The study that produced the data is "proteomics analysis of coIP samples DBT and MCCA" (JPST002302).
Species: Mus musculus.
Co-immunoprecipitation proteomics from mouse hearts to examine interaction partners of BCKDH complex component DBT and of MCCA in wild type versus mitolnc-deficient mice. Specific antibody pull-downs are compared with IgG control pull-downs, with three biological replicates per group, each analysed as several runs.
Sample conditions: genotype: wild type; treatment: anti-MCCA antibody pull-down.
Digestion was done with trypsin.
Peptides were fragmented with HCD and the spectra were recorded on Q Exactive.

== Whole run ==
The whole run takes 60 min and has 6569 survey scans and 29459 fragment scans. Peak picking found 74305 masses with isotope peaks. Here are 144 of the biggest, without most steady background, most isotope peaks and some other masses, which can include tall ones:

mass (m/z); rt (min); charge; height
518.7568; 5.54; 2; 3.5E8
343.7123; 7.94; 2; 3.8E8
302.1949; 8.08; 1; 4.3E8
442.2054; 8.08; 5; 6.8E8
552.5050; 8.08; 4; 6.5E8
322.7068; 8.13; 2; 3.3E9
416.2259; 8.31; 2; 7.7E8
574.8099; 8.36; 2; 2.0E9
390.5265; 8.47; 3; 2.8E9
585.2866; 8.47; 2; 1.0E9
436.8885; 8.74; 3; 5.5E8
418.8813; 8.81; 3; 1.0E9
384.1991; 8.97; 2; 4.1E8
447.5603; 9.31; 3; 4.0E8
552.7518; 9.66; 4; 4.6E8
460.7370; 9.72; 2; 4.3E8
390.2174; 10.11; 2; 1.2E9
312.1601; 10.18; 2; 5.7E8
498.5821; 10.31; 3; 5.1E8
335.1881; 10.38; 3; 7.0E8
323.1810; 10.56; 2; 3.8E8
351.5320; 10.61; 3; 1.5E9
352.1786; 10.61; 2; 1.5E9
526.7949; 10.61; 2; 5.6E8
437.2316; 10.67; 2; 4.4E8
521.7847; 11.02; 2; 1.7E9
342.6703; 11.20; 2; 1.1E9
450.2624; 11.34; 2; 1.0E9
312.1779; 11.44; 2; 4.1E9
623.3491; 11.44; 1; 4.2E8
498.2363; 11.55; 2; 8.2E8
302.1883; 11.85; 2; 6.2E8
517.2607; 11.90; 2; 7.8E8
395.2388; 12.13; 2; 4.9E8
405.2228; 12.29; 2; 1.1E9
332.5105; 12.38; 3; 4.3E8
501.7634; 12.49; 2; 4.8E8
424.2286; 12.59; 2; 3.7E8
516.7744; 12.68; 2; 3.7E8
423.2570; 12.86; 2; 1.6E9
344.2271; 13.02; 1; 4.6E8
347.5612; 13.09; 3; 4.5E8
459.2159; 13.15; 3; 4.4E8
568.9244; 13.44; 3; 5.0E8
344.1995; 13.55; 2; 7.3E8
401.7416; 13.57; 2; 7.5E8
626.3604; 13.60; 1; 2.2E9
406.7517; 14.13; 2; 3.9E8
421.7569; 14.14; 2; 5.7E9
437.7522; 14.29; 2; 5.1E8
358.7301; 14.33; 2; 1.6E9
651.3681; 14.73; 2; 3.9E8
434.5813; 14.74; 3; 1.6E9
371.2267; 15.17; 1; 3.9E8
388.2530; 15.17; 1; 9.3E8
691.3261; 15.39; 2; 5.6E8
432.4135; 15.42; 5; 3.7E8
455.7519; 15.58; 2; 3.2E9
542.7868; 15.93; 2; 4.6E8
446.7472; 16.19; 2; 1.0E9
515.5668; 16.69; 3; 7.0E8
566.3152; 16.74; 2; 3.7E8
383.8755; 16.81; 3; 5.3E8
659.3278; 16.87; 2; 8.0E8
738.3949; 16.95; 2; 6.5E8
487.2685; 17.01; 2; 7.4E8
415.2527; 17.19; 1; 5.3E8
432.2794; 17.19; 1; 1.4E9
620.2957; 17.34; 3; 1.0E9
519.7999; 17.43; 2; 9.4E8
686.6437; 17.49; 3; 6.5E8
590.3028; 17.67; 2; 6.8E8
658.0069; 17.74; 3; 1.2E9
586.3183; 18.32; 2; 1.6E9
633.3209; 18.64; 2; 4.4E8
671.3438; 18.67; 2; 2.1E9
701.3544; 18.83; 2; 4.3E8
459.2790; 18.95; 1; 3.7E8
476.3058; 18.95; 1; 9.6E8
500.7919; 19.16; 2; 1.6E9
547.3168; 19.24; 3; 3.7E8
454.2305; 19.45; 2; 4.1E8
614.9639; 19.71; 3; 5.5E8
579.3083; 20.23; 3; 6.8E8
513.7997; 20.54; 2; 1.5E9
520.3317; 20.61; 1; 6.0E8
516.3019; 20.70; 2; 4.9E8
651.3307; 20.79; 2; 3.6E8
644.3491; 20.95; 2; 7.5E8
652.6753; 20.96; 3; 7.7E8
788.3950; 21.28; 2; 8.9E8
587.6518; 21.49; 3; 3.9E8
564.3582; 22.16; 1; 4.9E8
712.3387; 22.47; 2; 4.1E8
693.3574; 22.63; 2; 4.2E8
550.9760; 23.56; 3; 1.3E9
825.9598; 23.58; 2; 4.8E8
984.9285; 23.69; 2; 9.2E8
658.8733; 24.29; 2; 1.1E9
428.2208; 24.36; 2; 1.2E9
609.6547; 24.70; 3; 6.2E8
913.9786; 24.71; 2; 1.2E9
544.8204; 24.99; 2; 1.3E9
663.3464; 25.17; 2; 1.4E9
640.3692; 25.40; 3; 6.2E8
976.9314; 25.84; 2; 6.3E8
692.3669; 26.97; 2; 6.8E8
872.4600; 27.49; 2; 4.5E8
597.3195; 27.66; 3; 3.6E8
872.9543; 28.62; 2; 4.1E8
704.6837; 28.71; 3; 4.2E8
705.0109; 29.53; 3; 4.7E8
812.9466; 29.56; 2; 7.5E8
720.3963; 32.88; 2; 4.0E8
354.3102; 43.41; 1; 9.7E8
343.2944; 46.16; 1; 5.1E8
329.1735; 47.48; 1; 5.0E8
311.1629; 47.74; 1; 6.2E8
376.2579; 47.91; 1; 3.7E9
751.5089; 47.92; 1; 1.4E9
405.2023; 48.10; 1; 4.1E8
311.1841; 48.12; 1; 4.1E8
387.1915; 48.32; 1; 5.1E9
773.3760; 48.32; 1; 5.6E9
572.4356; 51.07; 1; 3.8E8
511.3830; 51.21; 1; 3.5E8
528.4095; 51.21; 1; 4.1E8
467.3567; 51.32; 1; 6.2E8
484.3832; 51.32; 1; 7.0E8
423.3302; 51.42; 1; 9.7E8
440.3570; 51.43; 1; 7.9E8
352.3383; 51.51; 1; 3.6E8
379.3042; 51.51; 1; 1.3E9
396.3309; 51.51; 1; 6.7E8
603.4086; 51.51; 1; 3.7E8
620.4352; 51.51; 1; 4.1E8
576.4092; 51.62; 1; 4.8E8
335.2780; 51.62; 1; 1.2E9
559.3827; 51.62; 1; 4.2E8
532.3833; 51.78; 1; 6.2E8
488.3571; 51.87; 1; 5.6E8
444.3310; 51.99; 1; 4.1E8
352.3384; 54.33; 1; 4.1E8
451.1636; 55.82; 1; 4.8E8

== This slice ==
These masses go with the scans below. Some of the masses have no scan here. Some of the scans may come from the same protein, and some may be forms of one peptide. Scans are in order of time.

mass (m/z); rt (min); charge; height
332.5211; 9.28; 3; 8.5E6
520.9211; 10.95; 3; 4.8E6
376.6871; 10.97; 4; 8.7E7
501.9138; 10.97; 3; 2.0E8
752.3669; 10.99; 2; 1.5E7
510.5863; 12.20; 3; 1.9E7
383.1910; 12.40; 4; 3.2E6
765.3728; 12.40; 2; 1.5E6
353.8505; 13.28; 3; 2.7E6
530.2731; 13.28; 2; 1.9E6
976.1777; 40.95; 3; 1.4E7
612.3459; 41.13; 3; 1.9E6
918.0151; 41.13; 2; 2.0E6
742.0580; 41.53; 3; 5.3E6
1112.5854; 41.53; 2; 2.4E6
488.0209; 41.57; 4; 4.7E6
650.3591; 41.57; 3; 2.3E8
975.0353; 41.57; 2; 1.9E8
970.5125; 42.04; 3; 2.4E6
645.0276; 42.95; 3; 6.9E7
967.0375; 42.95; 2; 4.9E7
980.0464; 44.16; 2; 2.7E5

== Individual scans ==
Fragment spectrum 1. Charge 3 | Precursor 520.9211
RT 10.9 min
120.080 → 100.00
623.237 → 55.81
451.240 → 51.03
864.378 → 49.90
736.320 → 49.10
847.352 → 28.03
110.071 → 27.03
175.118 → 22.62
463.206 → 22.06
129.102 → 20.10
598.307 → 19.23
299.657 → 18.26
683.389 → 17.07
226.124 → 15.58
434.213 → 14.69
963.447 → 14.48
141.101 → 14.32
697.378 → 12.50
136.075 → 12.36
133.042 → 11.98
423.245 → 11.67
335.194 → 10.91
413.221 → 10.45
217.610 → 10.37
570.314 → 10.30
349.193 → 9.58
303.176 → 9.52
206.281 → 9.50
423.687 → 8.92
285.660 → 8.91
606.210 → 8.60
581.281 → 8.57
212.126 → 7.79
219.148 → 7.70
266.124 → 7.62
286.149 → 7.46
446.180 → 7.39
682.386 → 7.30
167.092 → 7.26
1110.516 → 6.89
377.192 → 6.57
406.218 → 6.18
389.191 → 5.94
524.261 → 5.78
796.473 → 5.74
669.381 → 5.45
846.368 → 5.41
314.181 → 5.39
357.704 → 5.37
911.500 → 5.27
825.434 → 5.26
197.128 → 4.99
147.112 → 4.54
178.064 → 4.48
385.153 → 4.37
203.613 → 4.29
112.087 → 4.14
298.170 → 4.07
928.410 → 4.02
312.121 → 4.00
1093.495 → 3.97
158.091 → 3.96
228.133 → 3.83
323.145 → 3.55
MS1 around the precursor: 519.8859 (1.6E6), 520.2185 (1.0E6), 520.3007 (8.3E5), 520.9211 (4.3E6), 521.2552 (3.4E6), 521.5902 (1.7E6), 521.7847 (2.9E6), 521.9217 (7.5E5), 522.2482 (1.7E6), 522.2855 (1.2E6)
Ion assignments: 175.118: y1 +R; 303.176: y2 +Q; 463.206: y3 +C[+57.0215]; 623.237: y4 +C[+57.0215]; 312.121: y4²⁺; 736.320: y5 +L; 864.378: y6 +Q; 963.447: y7 +V; 1110.516: y8 +F; 314.181: b3 +[+57.0215]-KGA; 451.240: b4 +H; 226.124: b4²⁺; 598.307: b5 +F; 299.657: b5²⁺; 697.378: b6 +V; 349.193: b6²⁺; 825.434: b7 +Q; 413.221: b7²⁺; 158.091: y1-NH3; 286.149: y2-NH3; 446.180: y3-NH3; 606.210: y4-NH3; 847.352: y6-NH3; 1093.495: y8-NH3; 434.213: b4-NH3; 217.610: b4-NH3²⁺; 581.281: b5-NH3; 423.245: a4; 570.314: a5; 669.381: a6; 228.133: int VQ; 266.124: int GAH; 110.071: imm H; 112.087: imm R-NH3; 120.080: imm F; 133.042: imm C(cam)
Rank 1: [+57.0215]-KGAHFVQLC[+57.0215]C[+57.0215]QR
Chance of being right: 65%

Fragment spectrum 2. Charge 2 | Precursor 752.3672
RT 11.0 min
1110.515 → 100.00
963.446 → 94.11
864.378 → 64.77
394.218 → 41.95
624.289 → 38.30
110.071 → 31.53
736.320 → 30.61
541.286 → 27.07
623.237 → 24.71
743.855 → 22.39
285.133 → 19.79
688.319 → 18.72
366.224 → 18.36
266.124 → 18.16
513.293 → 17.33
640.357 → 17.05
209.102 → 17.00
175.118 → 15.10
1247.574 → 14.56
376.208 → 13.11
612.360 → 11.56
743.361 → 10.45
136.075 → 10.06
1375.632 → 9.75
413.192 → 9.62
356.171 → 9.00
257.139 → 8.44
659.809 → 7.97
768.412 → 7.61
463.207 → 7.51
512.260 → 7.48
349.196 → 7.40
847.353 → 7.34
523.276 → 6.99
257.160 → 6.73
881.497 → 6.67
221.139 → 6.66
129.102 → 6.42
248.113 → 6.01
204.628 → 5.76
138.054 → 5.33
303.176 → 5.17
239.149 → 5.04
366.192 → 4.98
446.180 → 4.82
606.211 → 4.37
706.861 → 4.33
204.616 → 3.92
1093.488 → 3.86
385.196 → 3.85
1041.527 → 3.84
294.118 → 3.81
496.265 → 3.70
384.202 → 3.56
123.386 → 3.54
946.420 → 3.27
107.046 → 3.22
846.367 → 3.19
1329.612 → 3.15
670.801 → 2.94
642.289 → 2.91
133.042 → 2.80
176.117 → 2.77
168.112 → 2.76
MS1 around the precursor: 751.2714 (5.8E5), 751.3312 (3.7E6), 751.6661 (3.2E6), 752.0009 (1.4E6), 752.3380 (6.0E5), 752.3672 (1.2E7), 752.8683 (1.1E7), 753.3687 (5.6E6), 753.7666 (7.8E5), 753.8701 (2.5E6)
Ion assignments: 175.118: y1 +R; 303.176: y2 +Q; 463.207: y3 +C[+57.0215]; 623.237: y4 +C[+57.0215]; 736.320: y5 +L; 864.378: y6 +Q; 963.446: y7 +V; 1110.515: y8 +F; 1247.574: y9 +H; 624.289: y9²⁺; 659.809: y10²⁺ +A; 1375.632: y11 +G; 688.319: y11²⁺; 257.160: b3 +KGA; 394.218: b4 +H; 541.286: b5 +F; 640.357: b6 +V; 768.412: b7 +Q; 881.497: b8 +L; 1041.527: b9 +C[+57.0215]; 1329.612: b11 +C[+57.0215]Q; 446.180: y3-NH3; 606.211: y4-NH3; 847.353: y6-NH3; 946.420: y7-NH3; 1093.488: y8-NH3; 168.112: b2-H2O; 239.149: b3-H2O; 376.208: b4-H2O; 523.276: b5-H2O; 512.260: b9-H2O²⁺; 366.224: a4; 513.293: a5; 612.360: a6; 743.361: precursor-H2O²⁺; 743.855: precursor-NH3²⁺; 209.102: int AH; 257.139: int HF-CO; 266.124: int GAH; 285.133: int HF; 356.171: int AHF; 384.202: int HFV; 413.192: int GAHF; 110.071: imm H; 133.042: imm C(cam)
Rank 1: KGAHFVQLC[+57.0215]C[+57.0215]QR
Chance of being right: 99%

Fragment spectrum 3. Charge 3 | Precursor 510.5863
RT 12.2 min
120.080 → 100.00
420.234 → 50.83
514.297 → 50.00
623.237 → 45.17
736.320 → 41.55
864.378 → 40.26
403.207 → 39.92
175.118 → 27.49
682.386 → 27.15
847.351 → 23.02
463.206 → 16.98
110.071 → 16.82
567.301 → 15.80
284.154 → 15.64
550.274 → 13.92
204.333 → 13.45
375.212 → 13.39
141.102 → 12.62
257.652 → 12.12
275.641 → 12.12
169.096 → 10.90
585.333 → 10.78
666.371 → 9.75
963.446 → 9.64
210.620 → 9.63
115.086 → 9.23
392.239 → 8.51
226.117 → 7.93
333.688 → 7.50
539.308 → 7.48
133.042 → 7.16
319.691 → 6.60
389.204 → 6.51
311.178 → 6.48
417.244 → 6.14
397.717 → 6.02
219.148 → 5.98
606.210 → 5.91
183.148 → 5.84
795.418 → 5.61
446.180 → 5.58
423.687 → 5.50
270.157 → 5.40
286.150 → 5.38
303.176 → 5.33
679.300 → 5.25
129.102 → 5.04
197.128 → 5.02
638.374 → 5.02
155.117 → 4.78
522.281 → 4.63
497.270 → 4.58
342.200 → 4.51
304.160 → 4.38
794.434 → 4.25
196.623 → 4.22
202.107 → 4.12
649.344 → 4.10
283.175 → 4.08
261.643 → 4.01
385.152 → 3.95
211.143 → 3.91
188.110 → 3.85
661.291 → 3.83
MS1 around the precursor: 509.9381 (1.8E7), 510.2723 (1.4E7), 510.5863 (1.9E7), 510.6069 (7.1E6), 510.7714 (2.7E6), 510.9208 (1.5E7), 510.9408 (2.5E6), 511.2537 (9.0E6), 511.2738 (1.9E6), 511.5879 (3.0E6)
Relative to scan 2, the neutral mass is about 26.02 Da heavier. Recurring here: scan 2's y1, y2, y3, y4, y5, y6 and y7. Moved by the same mass: scan 2's b3 to 283.175, b4 to 420.234, b5 to 567.301, b6 to 666.371, b7 to 794.434.
Ion assignments: 175.118: y1 +R; 303.176: y2 +Q; 463.206: y3 +C[+57.0215]; 623.237: y4 +C[+57.0215]; 736.320: y5 +L; 864.378: y6 +Q; 963.446: y7 +V; 155.117: b1 +[+26.0157]-K; 283.175: b3 +GA; 420.234: b4 +H; 210.620: b4²⁺; 567.301: b5 +F; 284.154: b5²⁺; 666.371: b6 +V; 333.688: b6²⁺; 794.434: b7 +Q; 397.717: b7²⁺; 286.150: y2-NH3; 446.180: y3-NH3; 606.210: y4-NH3; 847.351: y6-NH3; 403.207: b4-NH3; 202.107: b4-NH3²⁺; 550.274: b5-NH3; 275.641: b5-NH3²⁺; 649.344: b6-NH3; 389.204: b7-NH3²⁺; 392.239: a4; 539.308: a5; 638.374: a6; 110.071: imm H; 120.080: imm F; 133.042: imm C(cam)
Rank 1: [+26.0157]-KGAHFVQLC[+57.0215]C[+57.0215]QR
Chance of being right: 90%

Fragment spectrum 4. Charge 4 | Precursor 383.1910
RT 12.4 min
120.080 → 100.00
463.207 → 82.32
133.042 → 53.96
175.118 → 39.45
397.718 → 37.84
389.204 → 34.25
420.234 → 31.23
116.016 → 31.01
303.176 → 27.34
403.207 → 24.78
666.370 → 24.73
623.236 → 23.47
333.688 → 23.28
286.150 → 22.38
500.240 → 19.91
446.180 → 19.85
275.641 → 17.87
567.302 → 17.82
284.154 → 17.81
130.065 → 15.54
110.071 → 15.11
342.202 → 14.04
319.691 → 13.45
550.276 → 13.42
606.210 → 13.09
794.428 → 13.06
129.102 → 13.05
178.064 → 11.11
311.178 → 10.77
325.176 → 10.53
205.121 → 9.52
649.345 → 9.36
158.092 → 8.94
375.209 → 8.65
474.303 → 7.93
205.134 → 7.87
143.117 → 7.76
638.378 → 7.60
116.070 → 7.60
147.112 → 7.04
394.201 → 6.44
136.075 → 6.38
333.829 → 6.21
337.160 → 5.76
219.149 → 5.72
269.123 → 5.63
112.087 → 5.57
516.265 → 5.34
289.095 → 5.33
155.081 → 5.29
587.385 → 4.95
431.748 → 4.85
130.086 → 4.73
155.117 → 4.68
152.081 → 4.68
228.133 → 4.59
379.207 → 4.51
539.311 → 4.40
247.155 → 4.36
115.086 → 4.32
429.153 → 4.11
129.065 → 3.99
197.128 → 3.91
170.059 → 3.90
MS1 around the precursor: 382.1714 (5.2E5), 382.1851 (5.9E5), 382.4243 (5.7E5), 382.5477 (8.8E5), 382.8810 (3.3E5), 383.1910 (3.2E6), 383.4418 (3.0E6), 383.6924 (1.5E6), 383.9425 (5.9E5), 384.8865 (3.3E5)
Same neutral mass as scan 3, at another charge and at about the same time. Recurring here: that scan's b6, b6²⁺, b7, b7²⁺, y1, y2, y3 and y4.
Ion assignments: 175.118: y1 +R; 303.176: y2 +Q; 463.207: y3 +C[+57.0215]; 623.236: y4 +C[+57.0215]; 155.117: b1 +[+26.0157]-K; 420.234: b4 +GAH; 567.302: b5 +F; 284.154: b5²⁺; 666.370: b6 +V; 333.688: b6²⁺; 794.428: b7 +Q; 397.718: b7²⁺; 158.092: y1-NH3; 286.150: y2-NH3; 446.180: y3-NH3; 606.210: y4-NH3; 403.207: b4-NH3; 550.276: b5-NH3; 275.641: b5-NH3²⁺; 649.345: b6-NH3; 325.176: b6-NH3²⁺; 389.204: b7-NH3²⁺; 638.378: a6; 129.065: int GA; 228.133: int VQ; 289.095: int C[+57.0215]Q; 110.071: imm H; 112.087: imm R-NH3; 120.080: imm F; 133.042: imm C(cam)
Rank 1: [+26.0157]-KGAHFVQLC[+57.0215]C[+57.0215]QR
Chance of being right: 85%

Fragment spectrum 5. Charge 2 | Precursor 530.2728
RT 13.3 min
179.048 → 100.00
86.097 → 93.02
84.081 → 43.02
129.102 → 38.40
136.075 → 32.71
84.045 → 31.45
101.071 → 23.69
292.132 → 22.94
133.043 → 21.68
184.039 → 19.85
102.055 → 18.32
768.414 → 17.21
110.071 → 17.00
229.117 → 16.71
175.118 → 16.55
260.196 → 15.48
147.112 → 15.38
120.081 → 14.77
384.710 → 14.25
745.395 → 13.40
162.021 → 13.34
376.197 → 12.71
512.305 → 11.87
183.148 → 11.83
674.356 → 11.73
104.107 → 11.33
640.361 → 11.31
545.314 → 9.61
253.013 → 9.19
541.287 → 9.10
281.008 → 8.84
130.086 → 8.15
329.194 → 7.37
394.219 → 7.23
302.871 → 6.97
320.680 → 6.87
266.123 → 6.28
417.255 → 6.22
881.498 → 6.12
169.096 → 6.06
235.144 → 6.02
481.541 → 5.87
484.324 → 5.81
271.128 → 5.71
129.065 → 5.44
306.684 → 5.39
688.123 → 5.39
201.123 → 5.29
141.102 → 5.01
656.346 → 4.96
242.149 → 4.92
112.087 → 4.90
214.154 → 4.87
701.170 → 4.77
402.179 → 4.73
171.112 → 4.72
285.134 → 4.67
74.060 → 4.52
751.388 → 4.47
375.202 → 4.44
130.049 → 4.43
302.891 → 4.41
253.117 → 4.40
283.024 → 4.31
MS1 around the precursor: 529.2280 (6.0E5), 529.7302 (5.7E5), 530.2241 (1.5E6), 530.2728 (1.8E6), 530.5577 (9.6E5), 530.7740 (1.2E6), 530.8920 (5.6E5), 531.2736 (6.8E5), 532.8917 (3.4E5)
Compared with scan 2, this peptide measures about 444.19 Da lighter. Recurring here: scan 2's b4, b5, b6, b7 and b8. Shifted by that mass: scan 2's y4 to 179.048 (y1 here), y5 to 292.132 (y2 here).
Ion assignments: 179.048: y1 +C[+57.0215]; 292.132: y2 +L; 394.219: b4; 541.287: b5 +F; 640.361: b6 +V; 320.680: b6²⁺; 768.414: b7 +Q; 384.710: b7²⁺; 881.498: b8 +L; 402.179: y3-H2O; 169.096: b2-NH3; 751.388: b7-NH3; 376.197: b7-NH3²⁺; 266.123: int GAH; 375.202: int FVQ; 84.045: imm Q-NH3; 84.081: imm K-NH3; 86.097: imm L/I; 101.071: imm Q; 110.071: imm H; 120.081: imm F; 133.043: imm C(cam)
Rank 1: KGAHFVQLC[+57.0215]
Chance of being right: 98%

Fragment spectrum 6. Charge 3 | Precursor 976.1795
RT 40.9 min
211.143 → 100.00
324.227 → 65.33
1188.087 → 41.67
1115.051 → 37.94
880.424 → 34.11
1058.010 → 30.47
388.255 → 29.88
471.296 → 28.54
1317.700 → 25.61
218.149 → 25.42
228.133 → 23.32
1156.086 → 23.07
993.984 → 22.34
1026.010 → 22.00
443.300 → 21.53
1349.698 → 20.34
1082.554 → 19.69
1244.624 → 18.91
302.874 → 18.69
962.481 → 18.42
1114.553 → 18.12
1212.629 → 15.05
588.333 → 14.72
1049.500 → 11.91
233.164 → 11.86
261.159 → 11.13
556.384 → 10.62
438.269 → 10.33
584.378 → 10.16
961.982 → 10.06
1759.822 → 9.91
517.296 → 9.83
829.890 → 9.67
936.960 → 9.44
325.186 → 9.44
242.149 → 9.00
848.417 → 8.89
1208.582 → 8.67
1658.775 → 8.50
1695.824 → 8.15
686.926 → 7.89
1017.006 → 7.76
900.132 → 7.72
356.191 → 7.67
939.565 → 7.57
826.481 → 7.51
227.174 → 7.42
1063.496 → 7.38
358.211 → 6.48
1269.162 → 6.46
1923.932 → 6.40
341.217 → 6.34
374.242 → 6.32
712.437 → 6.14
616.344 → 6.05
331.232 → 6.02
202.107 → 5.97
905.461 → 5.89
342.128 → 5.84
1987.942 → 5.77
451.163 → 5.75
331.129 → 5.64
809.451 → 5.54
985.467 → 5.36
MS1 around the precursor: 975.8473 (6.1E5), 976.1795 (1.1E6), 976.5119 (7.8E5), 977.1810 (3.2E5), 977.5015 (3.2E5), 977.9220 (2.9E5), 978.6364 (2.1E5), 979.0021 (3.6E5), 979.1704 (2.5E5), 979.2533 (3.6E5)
Ion assignments: 218.149: y2 +AK; 331.232: y3 +I; 388.255: y4 +G; 517.296: y5 +E; 588.333: y6 +A; 1208.582: y11; 1658.775: y15; 829.890: y15²⁺; 1759.822: y16 +T; 936.960: y17²⁺ +I; 993.984: y18²⁺ +N; 1058.010: y19²⁺ +Q; 1114.553: y20²⁺ +L; 1188.087: y21²⁺ +F; 1244.624: y22²⁺ +L; 1349.698: y24²⁺ +PL; 900.132: y24³⁺; 228.133: b2 +NI; 325.186: b3 +P; 438.269: b4 +L; 939.565: b8; 1695.824: y16-CH4SO; 961.982: y18-CH4SO²⁺; 985.467: y18-NH3²⁺; 1026.010: y19-CH4SO²⁺; 1049.500: y19-NH3²⁺; 1082.554: y20-CH4SO²⁺; 1156.086: y21-CH4SO²⁺; 1212.629: y22-CH4SO²⁺; 1317.700: y24-CH4SO²⁺; 242.149: int GIA; 324.227: int IPL; 356.191: int LQN; 374.242: int LLF; 471.296: int PLLF; 584.378: int PLLFL; 712.437: int PLLFLQ; 962.481: y18-CH4SO²⁺ 13C; 1115.051: y20²⁺ 13C
Rank 1: NIPLLFLQNITGFM[+15.9949]VGRDYEAEGIAK with an M+1 precursor
Chance of being right: 99%

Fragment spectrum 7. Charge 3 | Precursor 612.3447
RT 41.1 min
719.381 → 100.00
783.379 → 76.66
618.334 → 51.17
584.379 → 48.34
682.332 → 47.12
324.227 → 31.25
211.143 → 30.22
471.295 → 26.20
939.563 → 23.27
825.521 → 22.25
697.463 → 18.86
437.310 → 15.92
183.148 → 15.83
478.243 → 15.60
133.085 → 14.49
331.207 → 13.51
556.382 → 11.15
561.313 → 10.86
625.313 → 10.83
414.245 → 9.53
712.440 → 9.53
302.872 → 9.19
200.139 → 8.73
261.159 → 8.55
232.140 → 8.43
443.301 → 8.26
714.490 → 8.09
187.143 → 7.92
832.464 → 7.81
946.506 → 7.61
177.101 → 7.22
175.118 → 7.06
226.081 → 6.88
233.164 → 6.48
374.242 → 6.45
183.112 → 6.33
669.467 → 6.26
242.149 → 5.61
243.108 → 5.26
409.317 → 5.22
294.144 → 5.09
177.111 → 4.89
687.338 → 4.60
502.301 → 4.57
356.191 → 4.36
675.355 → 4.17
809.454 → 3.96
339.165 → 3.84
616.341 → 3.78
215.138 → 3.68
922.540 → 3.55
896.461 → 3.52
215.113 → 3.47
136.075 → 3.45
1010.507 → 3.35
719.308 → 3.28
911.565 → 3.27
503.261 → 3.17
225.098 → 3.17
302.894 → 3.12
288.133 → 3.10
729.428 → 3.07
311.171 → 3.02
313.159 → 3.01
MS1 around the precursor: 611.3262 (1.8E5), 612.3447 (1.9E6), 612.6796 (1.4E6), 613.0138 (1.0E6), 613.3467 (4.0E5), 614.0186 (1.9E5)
Ion assignments: 175.118: y1 +R; 232.140: y2 +G; 331.207: y3 +V; 478.243: y4 +M[+15.9949]; 625.313: y5 +F; 313.159: y5²⁺; 682.332: y6 +G; 783.379: y7 +T; 896.461: y8 +I; 1010.507: y9 +N; 211.143: b2 +IP; 324.227: b3 +L; 437.310: b4 +L; 584.379: b5 +F; 697.463: b6 +L; 825.521: b7 +Q; 939.563: b8 +N; 215.113: y2-NH3; 414.245: y4-CH4SO; 561.313: y5-CH4SO; 618.334: y6-CH4SO; 719.381: y7-CH4SO; 832.464: y8-CH4SO; 946.506: y9-CH4SO; 922.540: b8-NH3; 183.148: a2; 409.317: a4; 556.382: a5; 669.467: a6; 911.565: a8; 187.143: int IT-CO; 215.138: int IT; 233.164: int LF-CO; 242.149: int LQ; 243.108: int QN; 261.159: int LF; 356.191: int LQN; 374.242: int LLF; 471.295: int PLLF; 502.301: int LFLQ; 503.261: int FLQN; 712.440: int PLLFLQ
Rank 1: IPLLFLQNITGFM[+15.9949]VGR
Chance of being right: 99%

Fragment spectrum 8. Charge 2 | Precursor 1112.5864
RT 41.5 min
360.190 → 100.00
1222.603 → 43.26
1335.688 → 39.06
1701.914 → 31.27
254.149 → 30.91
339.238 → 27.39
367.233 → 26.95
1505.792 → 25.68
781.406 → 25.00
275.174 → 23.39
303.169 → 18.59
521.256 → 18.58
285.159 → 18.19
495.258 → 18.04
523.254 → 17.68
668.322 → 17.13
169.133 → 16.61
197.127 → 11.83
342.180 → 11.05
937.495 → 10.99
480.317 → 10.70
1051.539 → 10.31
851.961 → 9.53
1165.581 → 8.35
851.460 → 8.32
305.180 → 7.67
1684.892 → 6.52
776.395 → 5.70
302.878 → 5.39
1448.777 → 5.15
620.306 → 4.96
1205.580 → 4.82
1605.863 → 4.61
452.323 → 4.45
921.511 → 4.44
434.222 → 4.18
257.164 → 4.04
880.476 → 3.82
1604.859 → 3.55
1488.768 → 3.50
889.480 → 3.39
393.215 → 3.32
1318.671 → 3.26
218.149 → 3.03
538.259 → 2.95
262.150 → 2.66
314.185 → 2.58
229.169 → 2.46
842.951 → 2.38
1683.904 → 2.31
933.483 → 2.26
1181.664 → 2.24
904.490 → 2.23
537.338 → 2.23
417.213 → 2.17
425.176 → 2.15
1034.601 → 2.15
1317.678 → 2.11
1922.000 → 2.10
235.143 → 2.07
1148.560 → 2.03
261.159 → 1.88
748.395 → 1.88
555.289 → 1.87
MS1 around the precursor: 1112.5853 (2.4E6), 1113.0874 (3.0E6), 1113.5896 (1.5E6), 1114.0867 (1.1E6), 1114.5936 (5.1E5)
Ion assignments: 218.149: y2 +AK; 305.180: y3 +S; 434.222: y4 +E; 521.256: y5 +S; 668.322: y6 +F; 781.406: y7 +L; 880.476: y8 +V; 937.495: y9 +G; 1051.539: y10 +N; 1165.581: y11 +N; 1222.603: y12 +G; 1335.688: y13 +I; 1448.777: y14 +I; 1505.792: y15 +G; 1604.859: y16 +V; 1701.914: y17 +P; 851.460: y17²⁺; 1922.000: y19 +GY; 303.169: b2 +[+42.0106]-IF; 360.190: b3 +G; 523.254: b4 +Y; 620.306: b5 +P; 776.395: b7 +VG; 889.480: b8 +I; 1148.560: y11-NH3; 1205.580: y12-NH3; 1317.678: y13-H2O; 1318.671: y13-NH3; 1488.768: y15-NH3; 1683.904: y17-H2O; 1684.892: y17-NH3; 842.951: y17-NH3²⁺; 285.159: b2-H2O; 342.180: b3-H2O; 275.174: a2; 495.258: a4; 748.395: a7; 169.133: int PV-CO; 197.127: int PV; 254.149: int PVG; 261.159: int LF; 367.233: int PVGI; 417.213: int GYPV; 480.317: int PVGII; 537.338: int PVGIIG; 851.961: y17²⁺ 13C; 1605.863: y16 13C
Rank 1: [+42.0106]-IFGYPVGIIGNNGVLFSESAK
Chance of being right: 85%

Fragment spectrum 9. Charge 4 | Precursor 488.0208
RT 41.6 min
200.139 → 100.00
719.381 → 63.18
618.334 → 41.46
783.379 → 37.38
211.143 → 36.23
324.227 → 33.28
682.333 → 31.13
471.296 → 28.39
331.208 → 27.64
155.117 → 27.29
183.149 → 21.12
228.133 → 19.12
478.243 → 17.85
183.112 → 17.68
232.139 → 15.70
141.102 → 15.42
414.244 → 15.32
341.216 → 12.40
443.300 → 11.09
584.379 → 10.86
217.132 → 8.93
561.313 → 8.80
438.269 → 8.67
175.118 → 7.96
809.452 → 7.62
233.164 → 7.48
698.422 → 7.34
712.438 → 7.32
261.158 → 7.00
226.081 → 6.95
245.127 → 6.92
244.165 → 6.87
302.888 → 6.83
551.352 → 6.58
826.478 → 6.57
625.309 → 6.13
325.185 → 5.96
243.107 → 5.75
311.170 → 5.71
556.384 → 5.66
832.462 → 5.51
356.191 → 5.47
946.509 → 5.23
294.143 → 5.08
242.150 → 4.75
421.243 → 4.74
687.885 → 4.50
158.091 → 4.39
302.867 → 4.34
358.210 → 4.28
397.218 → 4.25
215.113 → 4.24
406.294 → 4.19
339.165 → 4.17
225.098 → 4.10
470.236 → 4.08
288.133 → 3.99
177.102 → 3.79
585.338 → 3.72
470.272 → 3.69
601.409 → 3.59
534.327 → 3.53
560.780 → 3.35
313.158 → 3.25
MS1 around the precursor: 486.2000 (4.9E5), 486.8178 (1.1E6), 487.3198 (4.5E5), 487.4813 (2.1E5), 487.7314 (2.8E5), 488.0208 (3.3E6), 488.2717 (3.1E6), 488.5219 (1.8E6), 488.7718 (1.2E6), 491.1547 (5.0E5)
Relative to scan 7, this peptide measures about 114.04 Da heavier. Recurring here: scan 7's y1, y2, y3, y4, y5, y5²⁺, y6 and y7. Shifted by that mass: scan 7's b2 to 325.185 (b3 here), b3 to 438.269 (b4 here), b4 to 551.352 (b5 here), b5 to 698.422 (b6 here).
Ion assignments: 175.118: y1 +R; 232.139: y2 +G; 331.208: y3 +V; 478.243: y4 +M[+15.9949]; 625.309: y5 +F; 313.158: y5²⁺; 682.333: y6 +G; 783.379: y7 +T; 228.133: b2 +NI; 325.185: b3 +P; 438.269: b4 +L; 551.352: b5 +L; 698.422: b6 +F; 158.091: y1-NH3; 215.113: y2-NH3; 414.244: y4-CH4SO; 561.313: y5-CH4SO; 618.334: y6-CH4SO; 719.381: y7-CH4SO; 832.462: y8-CH4SO; 946.509: y9-CH4SO; 560.780: y10-H2O²⁺; 421.243: b4-NH3; 534.327: b5-NH3; 200.139: a2; 324.227: int IPL; 356.191: int LQN; 471.296: int PLLF; 584.379: int PLLFL; 712.438: int PLLFLQ
Rank 1: NIPLLFLQNITGFM[+15.9949]VGR
Chance of being right: 98%

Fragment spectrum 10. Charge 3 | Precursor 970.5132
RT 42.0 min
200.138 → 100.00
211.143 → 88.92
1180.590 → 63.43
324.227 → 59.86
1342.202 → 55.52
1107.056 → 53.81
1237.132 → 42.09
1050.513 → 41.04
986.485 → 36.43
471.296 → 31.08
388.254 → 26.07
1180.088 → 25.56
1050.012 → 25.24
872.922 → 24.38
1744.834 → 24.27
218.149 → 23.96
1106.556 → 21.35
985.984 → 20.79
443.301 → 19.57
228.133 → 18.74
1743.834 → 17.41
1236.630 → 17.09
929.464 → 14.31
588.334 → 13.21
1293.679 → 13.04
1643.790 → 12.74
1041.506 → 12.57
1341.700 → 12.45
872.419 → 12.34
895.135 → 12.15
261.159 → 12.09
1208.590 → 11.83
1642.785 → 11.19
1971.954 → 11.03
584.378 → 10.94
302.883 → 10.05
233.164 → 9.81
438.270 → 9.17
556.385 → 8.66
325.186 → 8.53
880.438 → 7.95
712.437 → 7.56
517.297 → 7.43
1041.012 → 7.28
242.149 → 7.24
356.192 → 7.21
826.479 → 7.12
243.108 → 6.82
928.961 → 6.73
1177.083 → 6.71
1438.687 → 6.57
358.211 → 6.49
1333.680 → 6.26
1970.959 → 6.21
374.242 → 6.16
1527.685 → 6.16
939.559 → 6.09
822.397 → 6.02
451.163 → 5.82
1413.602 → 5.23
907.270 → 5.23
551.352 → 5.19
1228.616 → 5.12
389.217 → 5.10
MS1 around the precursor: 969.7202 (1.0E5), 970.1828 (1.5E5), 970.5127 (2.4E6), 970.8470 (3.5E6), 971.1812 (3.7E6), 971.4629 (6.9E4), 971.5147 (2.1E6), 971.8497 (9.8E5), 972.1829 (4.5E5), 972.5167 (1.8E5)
Compared with scan 9, the neutral mass is about 960.46 Da heavier. The peaks in common include that scan's b2, b3, b4 and b5. Moved by the same mass: that scan's y4 to 1438.687 (y13 here), y6 to 1642.785 (y15 here), y7 to 1743.834 (y16 here).
Ion assignments: 218.149: y2 +AK; 388.254: y4 +GI; 517.297: y5 +E; 588.334: y6 +A; 880.438: y8 +YE; 1208.590: y11 +GRD; 1438.687: y13 +MV; 1642.785: y15 +GF; 1743.834: y16 +T; 872.419: y16²⁺; 928.961: y17²⁺ +I; 1970.959: y18 +N; 985.984: y18²⁺; 1050.012: y19²⁺ +Q; 1106.556: y20²⁺ +L; 1180.088: y21²⁺ +F; 1236.630: y22²⁺ +L; 1341.700: y24²⁺ +PL; 228.133: b2 +NI; 325.186: b3 +P; 438.270: b4 +L; 551.352: b5 +L; 939.559: b8 +FLQ; 1041.012: y19-H2O²⁺; 1041.506: y19-NH3²⁺; 200.138: a2; 242.149: int GIA; 324.227: int IPL; 356.192: int LQN; 374.242: int LLF; 389.217: int FLQ; 471.296: int PLLF; 584.378: int PLLFL; 712.437: int PLLFLQ; 872.922: y16²⁺ 13C; 929.464: y17²⁺ 13C; 986.485: y18²⁺ 13C; 1050.513: y19²⁺ 13C; 1107.056: y20²⁺ 13C; 1180.590: y21²⁺ 13C; 1237.132: y22²⁺ 13C; 1643.790: y15 13C; 1744.834: y16 13C; 1971.954: y18 13C
Rank 1: NIPLLFLQNITGFMVGRDYEAEGIAK
Chance of being right: 99%

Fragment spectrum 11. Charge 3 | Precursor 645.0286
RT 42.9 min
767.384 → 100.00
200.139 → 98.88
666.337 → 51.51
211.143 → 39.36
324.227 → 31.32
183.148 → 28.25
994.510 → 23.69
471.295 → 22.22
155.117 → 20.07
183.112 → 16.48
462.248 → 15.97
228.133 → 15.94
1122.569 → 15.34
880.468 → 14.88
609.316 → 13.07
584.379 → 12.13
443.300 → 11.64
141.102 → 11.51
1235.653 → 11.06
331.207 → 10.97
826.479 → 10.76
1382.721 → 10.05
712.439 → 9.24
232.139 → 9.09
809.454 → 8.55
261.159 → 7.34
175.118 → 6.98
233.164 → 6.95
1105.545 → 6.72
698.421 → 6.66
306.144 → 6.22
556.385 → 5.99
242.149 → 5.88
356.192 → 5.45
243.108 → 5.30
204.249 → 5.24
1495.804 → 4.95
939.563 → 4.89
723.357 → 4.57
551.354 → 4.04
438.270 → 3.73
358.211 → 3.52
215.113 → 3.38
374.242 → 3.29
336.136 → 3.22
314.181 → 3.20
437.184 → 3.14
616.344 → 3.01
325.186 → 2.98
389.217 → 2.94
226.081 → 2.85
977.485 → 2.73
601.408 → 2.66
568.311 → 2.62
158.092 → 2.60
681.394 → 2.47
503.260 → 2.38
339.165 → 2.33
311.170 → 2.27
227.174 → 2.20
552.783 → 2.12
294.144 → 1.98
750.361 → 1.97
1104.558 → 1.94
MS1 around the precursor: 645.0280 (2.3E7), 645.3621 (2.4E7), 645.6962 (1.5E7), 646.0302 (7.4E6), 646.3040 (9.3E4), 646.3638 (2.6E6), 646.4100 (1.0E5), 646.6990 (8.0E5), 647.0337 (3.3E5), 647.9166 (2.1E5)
Relative to scan 9, this peptide measures about 15.99 Da lighter. The peaks in common include that scan's b2, b3, b4, b5, b6, y1, y2 and y3. Moved by the same mass: that scan's y4 to 462.248, y5 to 609.316, y6 to 666.337, y7 to 767.384.
Ion assignments: 175.118: y1 +R; 232.139: y2 +G; 331.207: y3 +V; 462.248: y4 +M; 609.316: y5 +F; 666.337: y6 +G; 767.384: y7 +T; 880.468: y8 +I; 994.510: y9 +N; 1122.569: y10 +Q; 1235.653: y11 +L; 1382.721: y12 +F; 1495.804: y13 +L; 228.133: b2 +NI; 325.186: b3 +P; 438.270: b4 +L; 551.354: b5 +L; 698.421: b6 +F; 939.563: b8 +LQ; 158.092: y1-NH3; 215.113: y2-NH3; 314.181: y3-NH3; 750.361: y7-NH3; 977.485: y9-NH3; 1104.558: y10-H2O; 1105.545: y10-NH3; 552.783: y10-H2O²⁺; 681.394: b6-NH3; 200.139: a2; 183.148: int IP-CO; 211.143: int IP; 227.174: int LL; 233.164: int LF-CO; 242.149: int LQ; 243.108: int QN; 261.159: int LF; 306.144: int TGF; 324.227: int IPL; 336.136: int GFM; 356.192: int LQN; 374.242: int LLF; 389.217: int FLQ; 437.184: int TGFM; 471.295: int PLLF; 503.260: int FLQN; 584.379: int PLLFL; 712.439: int PLLFLQ
Rank 1: NIPLLFLQNITGFMVGR
Chance of being right: 99%

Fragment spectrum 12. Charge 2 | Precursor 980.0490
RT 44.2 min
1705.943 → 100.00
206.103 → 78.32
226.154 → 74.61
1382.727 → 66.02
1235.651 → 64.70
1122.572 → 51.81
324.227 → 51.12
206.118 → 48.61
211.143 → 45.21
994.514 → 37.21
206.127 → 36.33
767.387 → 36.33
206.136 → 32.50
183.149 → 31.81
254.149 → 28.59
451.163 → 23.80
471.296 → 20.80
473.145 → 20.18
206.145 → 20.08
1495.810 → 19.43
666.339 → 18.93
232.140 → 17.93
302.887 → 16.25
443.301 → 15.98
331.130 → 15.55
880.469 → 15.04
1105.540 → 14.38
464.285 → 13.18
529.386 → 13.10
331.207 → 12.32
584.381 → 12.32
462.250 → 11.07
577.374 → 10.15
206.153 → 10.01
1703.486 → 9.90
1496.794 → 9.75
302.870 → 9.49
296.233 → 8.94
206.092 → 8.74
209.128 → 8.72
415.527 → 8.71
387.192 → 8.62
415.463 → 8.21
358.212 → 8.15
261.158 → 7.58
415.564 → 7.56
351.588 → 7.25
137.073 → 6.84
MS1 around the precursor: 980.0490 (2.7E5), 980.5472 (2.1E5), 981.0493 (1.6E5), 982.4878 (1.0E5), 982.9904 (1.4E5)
Against scan 11, this peptide measures about 26.02 Da heavier. The peaks in common include scan 11's y6, y7, y8, y9, y10, y11, y12 and y13. Shifted by that mass: scan 11's b2 to 254.149, b4 to 464.285, b5 to 577.374.
Ion assignments: 232.140: y2 +GR; 331.207: y3 +V; 462.250: y4 +M; 666.339: y6 +GF; 767.387: y7 +T; 880.469: y8 +I; 994.514: y9 +N; 1122.572: y10 +Q; 1235.651: y11 +L; 1382.727: y12 +F; 1495.810: y13 +L; 1705.943: y15 +PL; 254.149: b2 +[+26.0157]-NI; 464.285: b4 +PL; 577.374: b5 +L; 1105.540: y10-NH3; 226.154: a2; 183.149: int IP-CO; 211.143: int IP; 261.158: int LF; 324.227: int IPL; 471.296: int PLLF; 584.381: int PLLFL
Rank 1: [+26.0157]-NIPLLFLQNITGFMVGR
Chance of being right: 80%

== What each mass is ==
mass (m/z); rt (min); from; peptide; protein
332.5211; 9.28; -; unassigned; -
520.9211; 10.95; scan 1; [+57.0215]-KGAHFVQLC[+57.0215]C[+57.0215]QR (uncertain); Mccc2, if the peptide is right
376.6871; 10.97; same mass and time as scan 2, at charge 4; KGAHFVQLC[+57.0215]C[+57.0215]QR; Mccc2
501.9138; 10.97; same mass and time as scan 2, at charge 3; KGAHFVQLC[+57.0215]C[+57.0215]QR; Mccc2
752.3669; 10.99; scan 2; KGAHFVQLC[+57.0215]C[+57.0215]QR; Mccc2
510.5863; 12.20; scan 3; [+26.0157]-KGAHFVQLC[+57.0215]C[+57.0215]QR; Mccc2
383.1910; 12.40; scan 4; [+26.0157]-KGAHFVQLC[+57.0215]C[+57.0215]QR; Mccc2
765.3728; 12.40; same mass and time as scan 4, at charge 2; [+26.0157]-KGAHFVQLC[+57.0215]C[+57.0215]QR; Mccc2
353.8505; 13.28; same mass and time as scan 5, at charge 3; KGAHFVQLC[+57.0215]; Mccc2
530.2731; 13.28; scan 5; KGAHFVQLC[+57.0215]; Mccc2
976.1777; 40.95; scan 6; NIPLLFLQNITGFM[+15.9949]VGRDYEAEGIAK with an M+1 precursor; Mccc2
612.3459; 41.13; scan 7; IPLLFLQNITGFM[+15.9949]VGR; Mccc2
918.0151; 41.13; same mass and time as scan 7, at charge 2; IPLLFLQNITGFM[+15.9949]VGR; Mccc2
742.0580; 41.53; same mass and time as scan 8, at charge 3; [+42.0106]-IFGYPVGIIGNNGVLFSESAK; Mccc2
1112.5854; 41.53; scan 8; [+42.0106]-IFGYPVGIIGNNGVLFSESAK; Mccc2
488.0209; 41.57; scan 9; NIPLLFLQNITGFM[+15.9949]VGR; Mccc2
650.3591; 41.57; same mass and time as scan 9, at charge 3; NIPLLFLQNITGFM[+15.9949]VGR; Mccc2
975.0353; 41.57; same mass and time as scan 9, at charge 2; NIPLLFLQNITGFM[+15.9949]VGR; Mccc2
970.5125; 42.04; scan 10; NIPLLFLQNITGFMVGRDYEAEGIAK; Mccc2
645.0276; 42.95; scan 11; NIPLLFLQNITGFMVGR; Mccc2
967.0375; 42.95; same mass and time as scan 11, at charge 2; NIPLLFLQNITGFMVGR; Mccc2
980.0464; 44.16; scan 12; [+26.0157]-NIPLLFLQNITGFMVGR (uncertain); Mccc2, if the peptide is right

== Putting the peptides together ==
- Scans 2, 3, 4, 5, 6, 7, 8, 9, 10 and 11: 6 peptides of Methylcrotonoyl-CoA carboxylase beta chain, mitochondrial (Mccc2, Q3ULD5). These scans cover residues 362-420 of its 563 residues. Scans 1 and 12 may belong here too.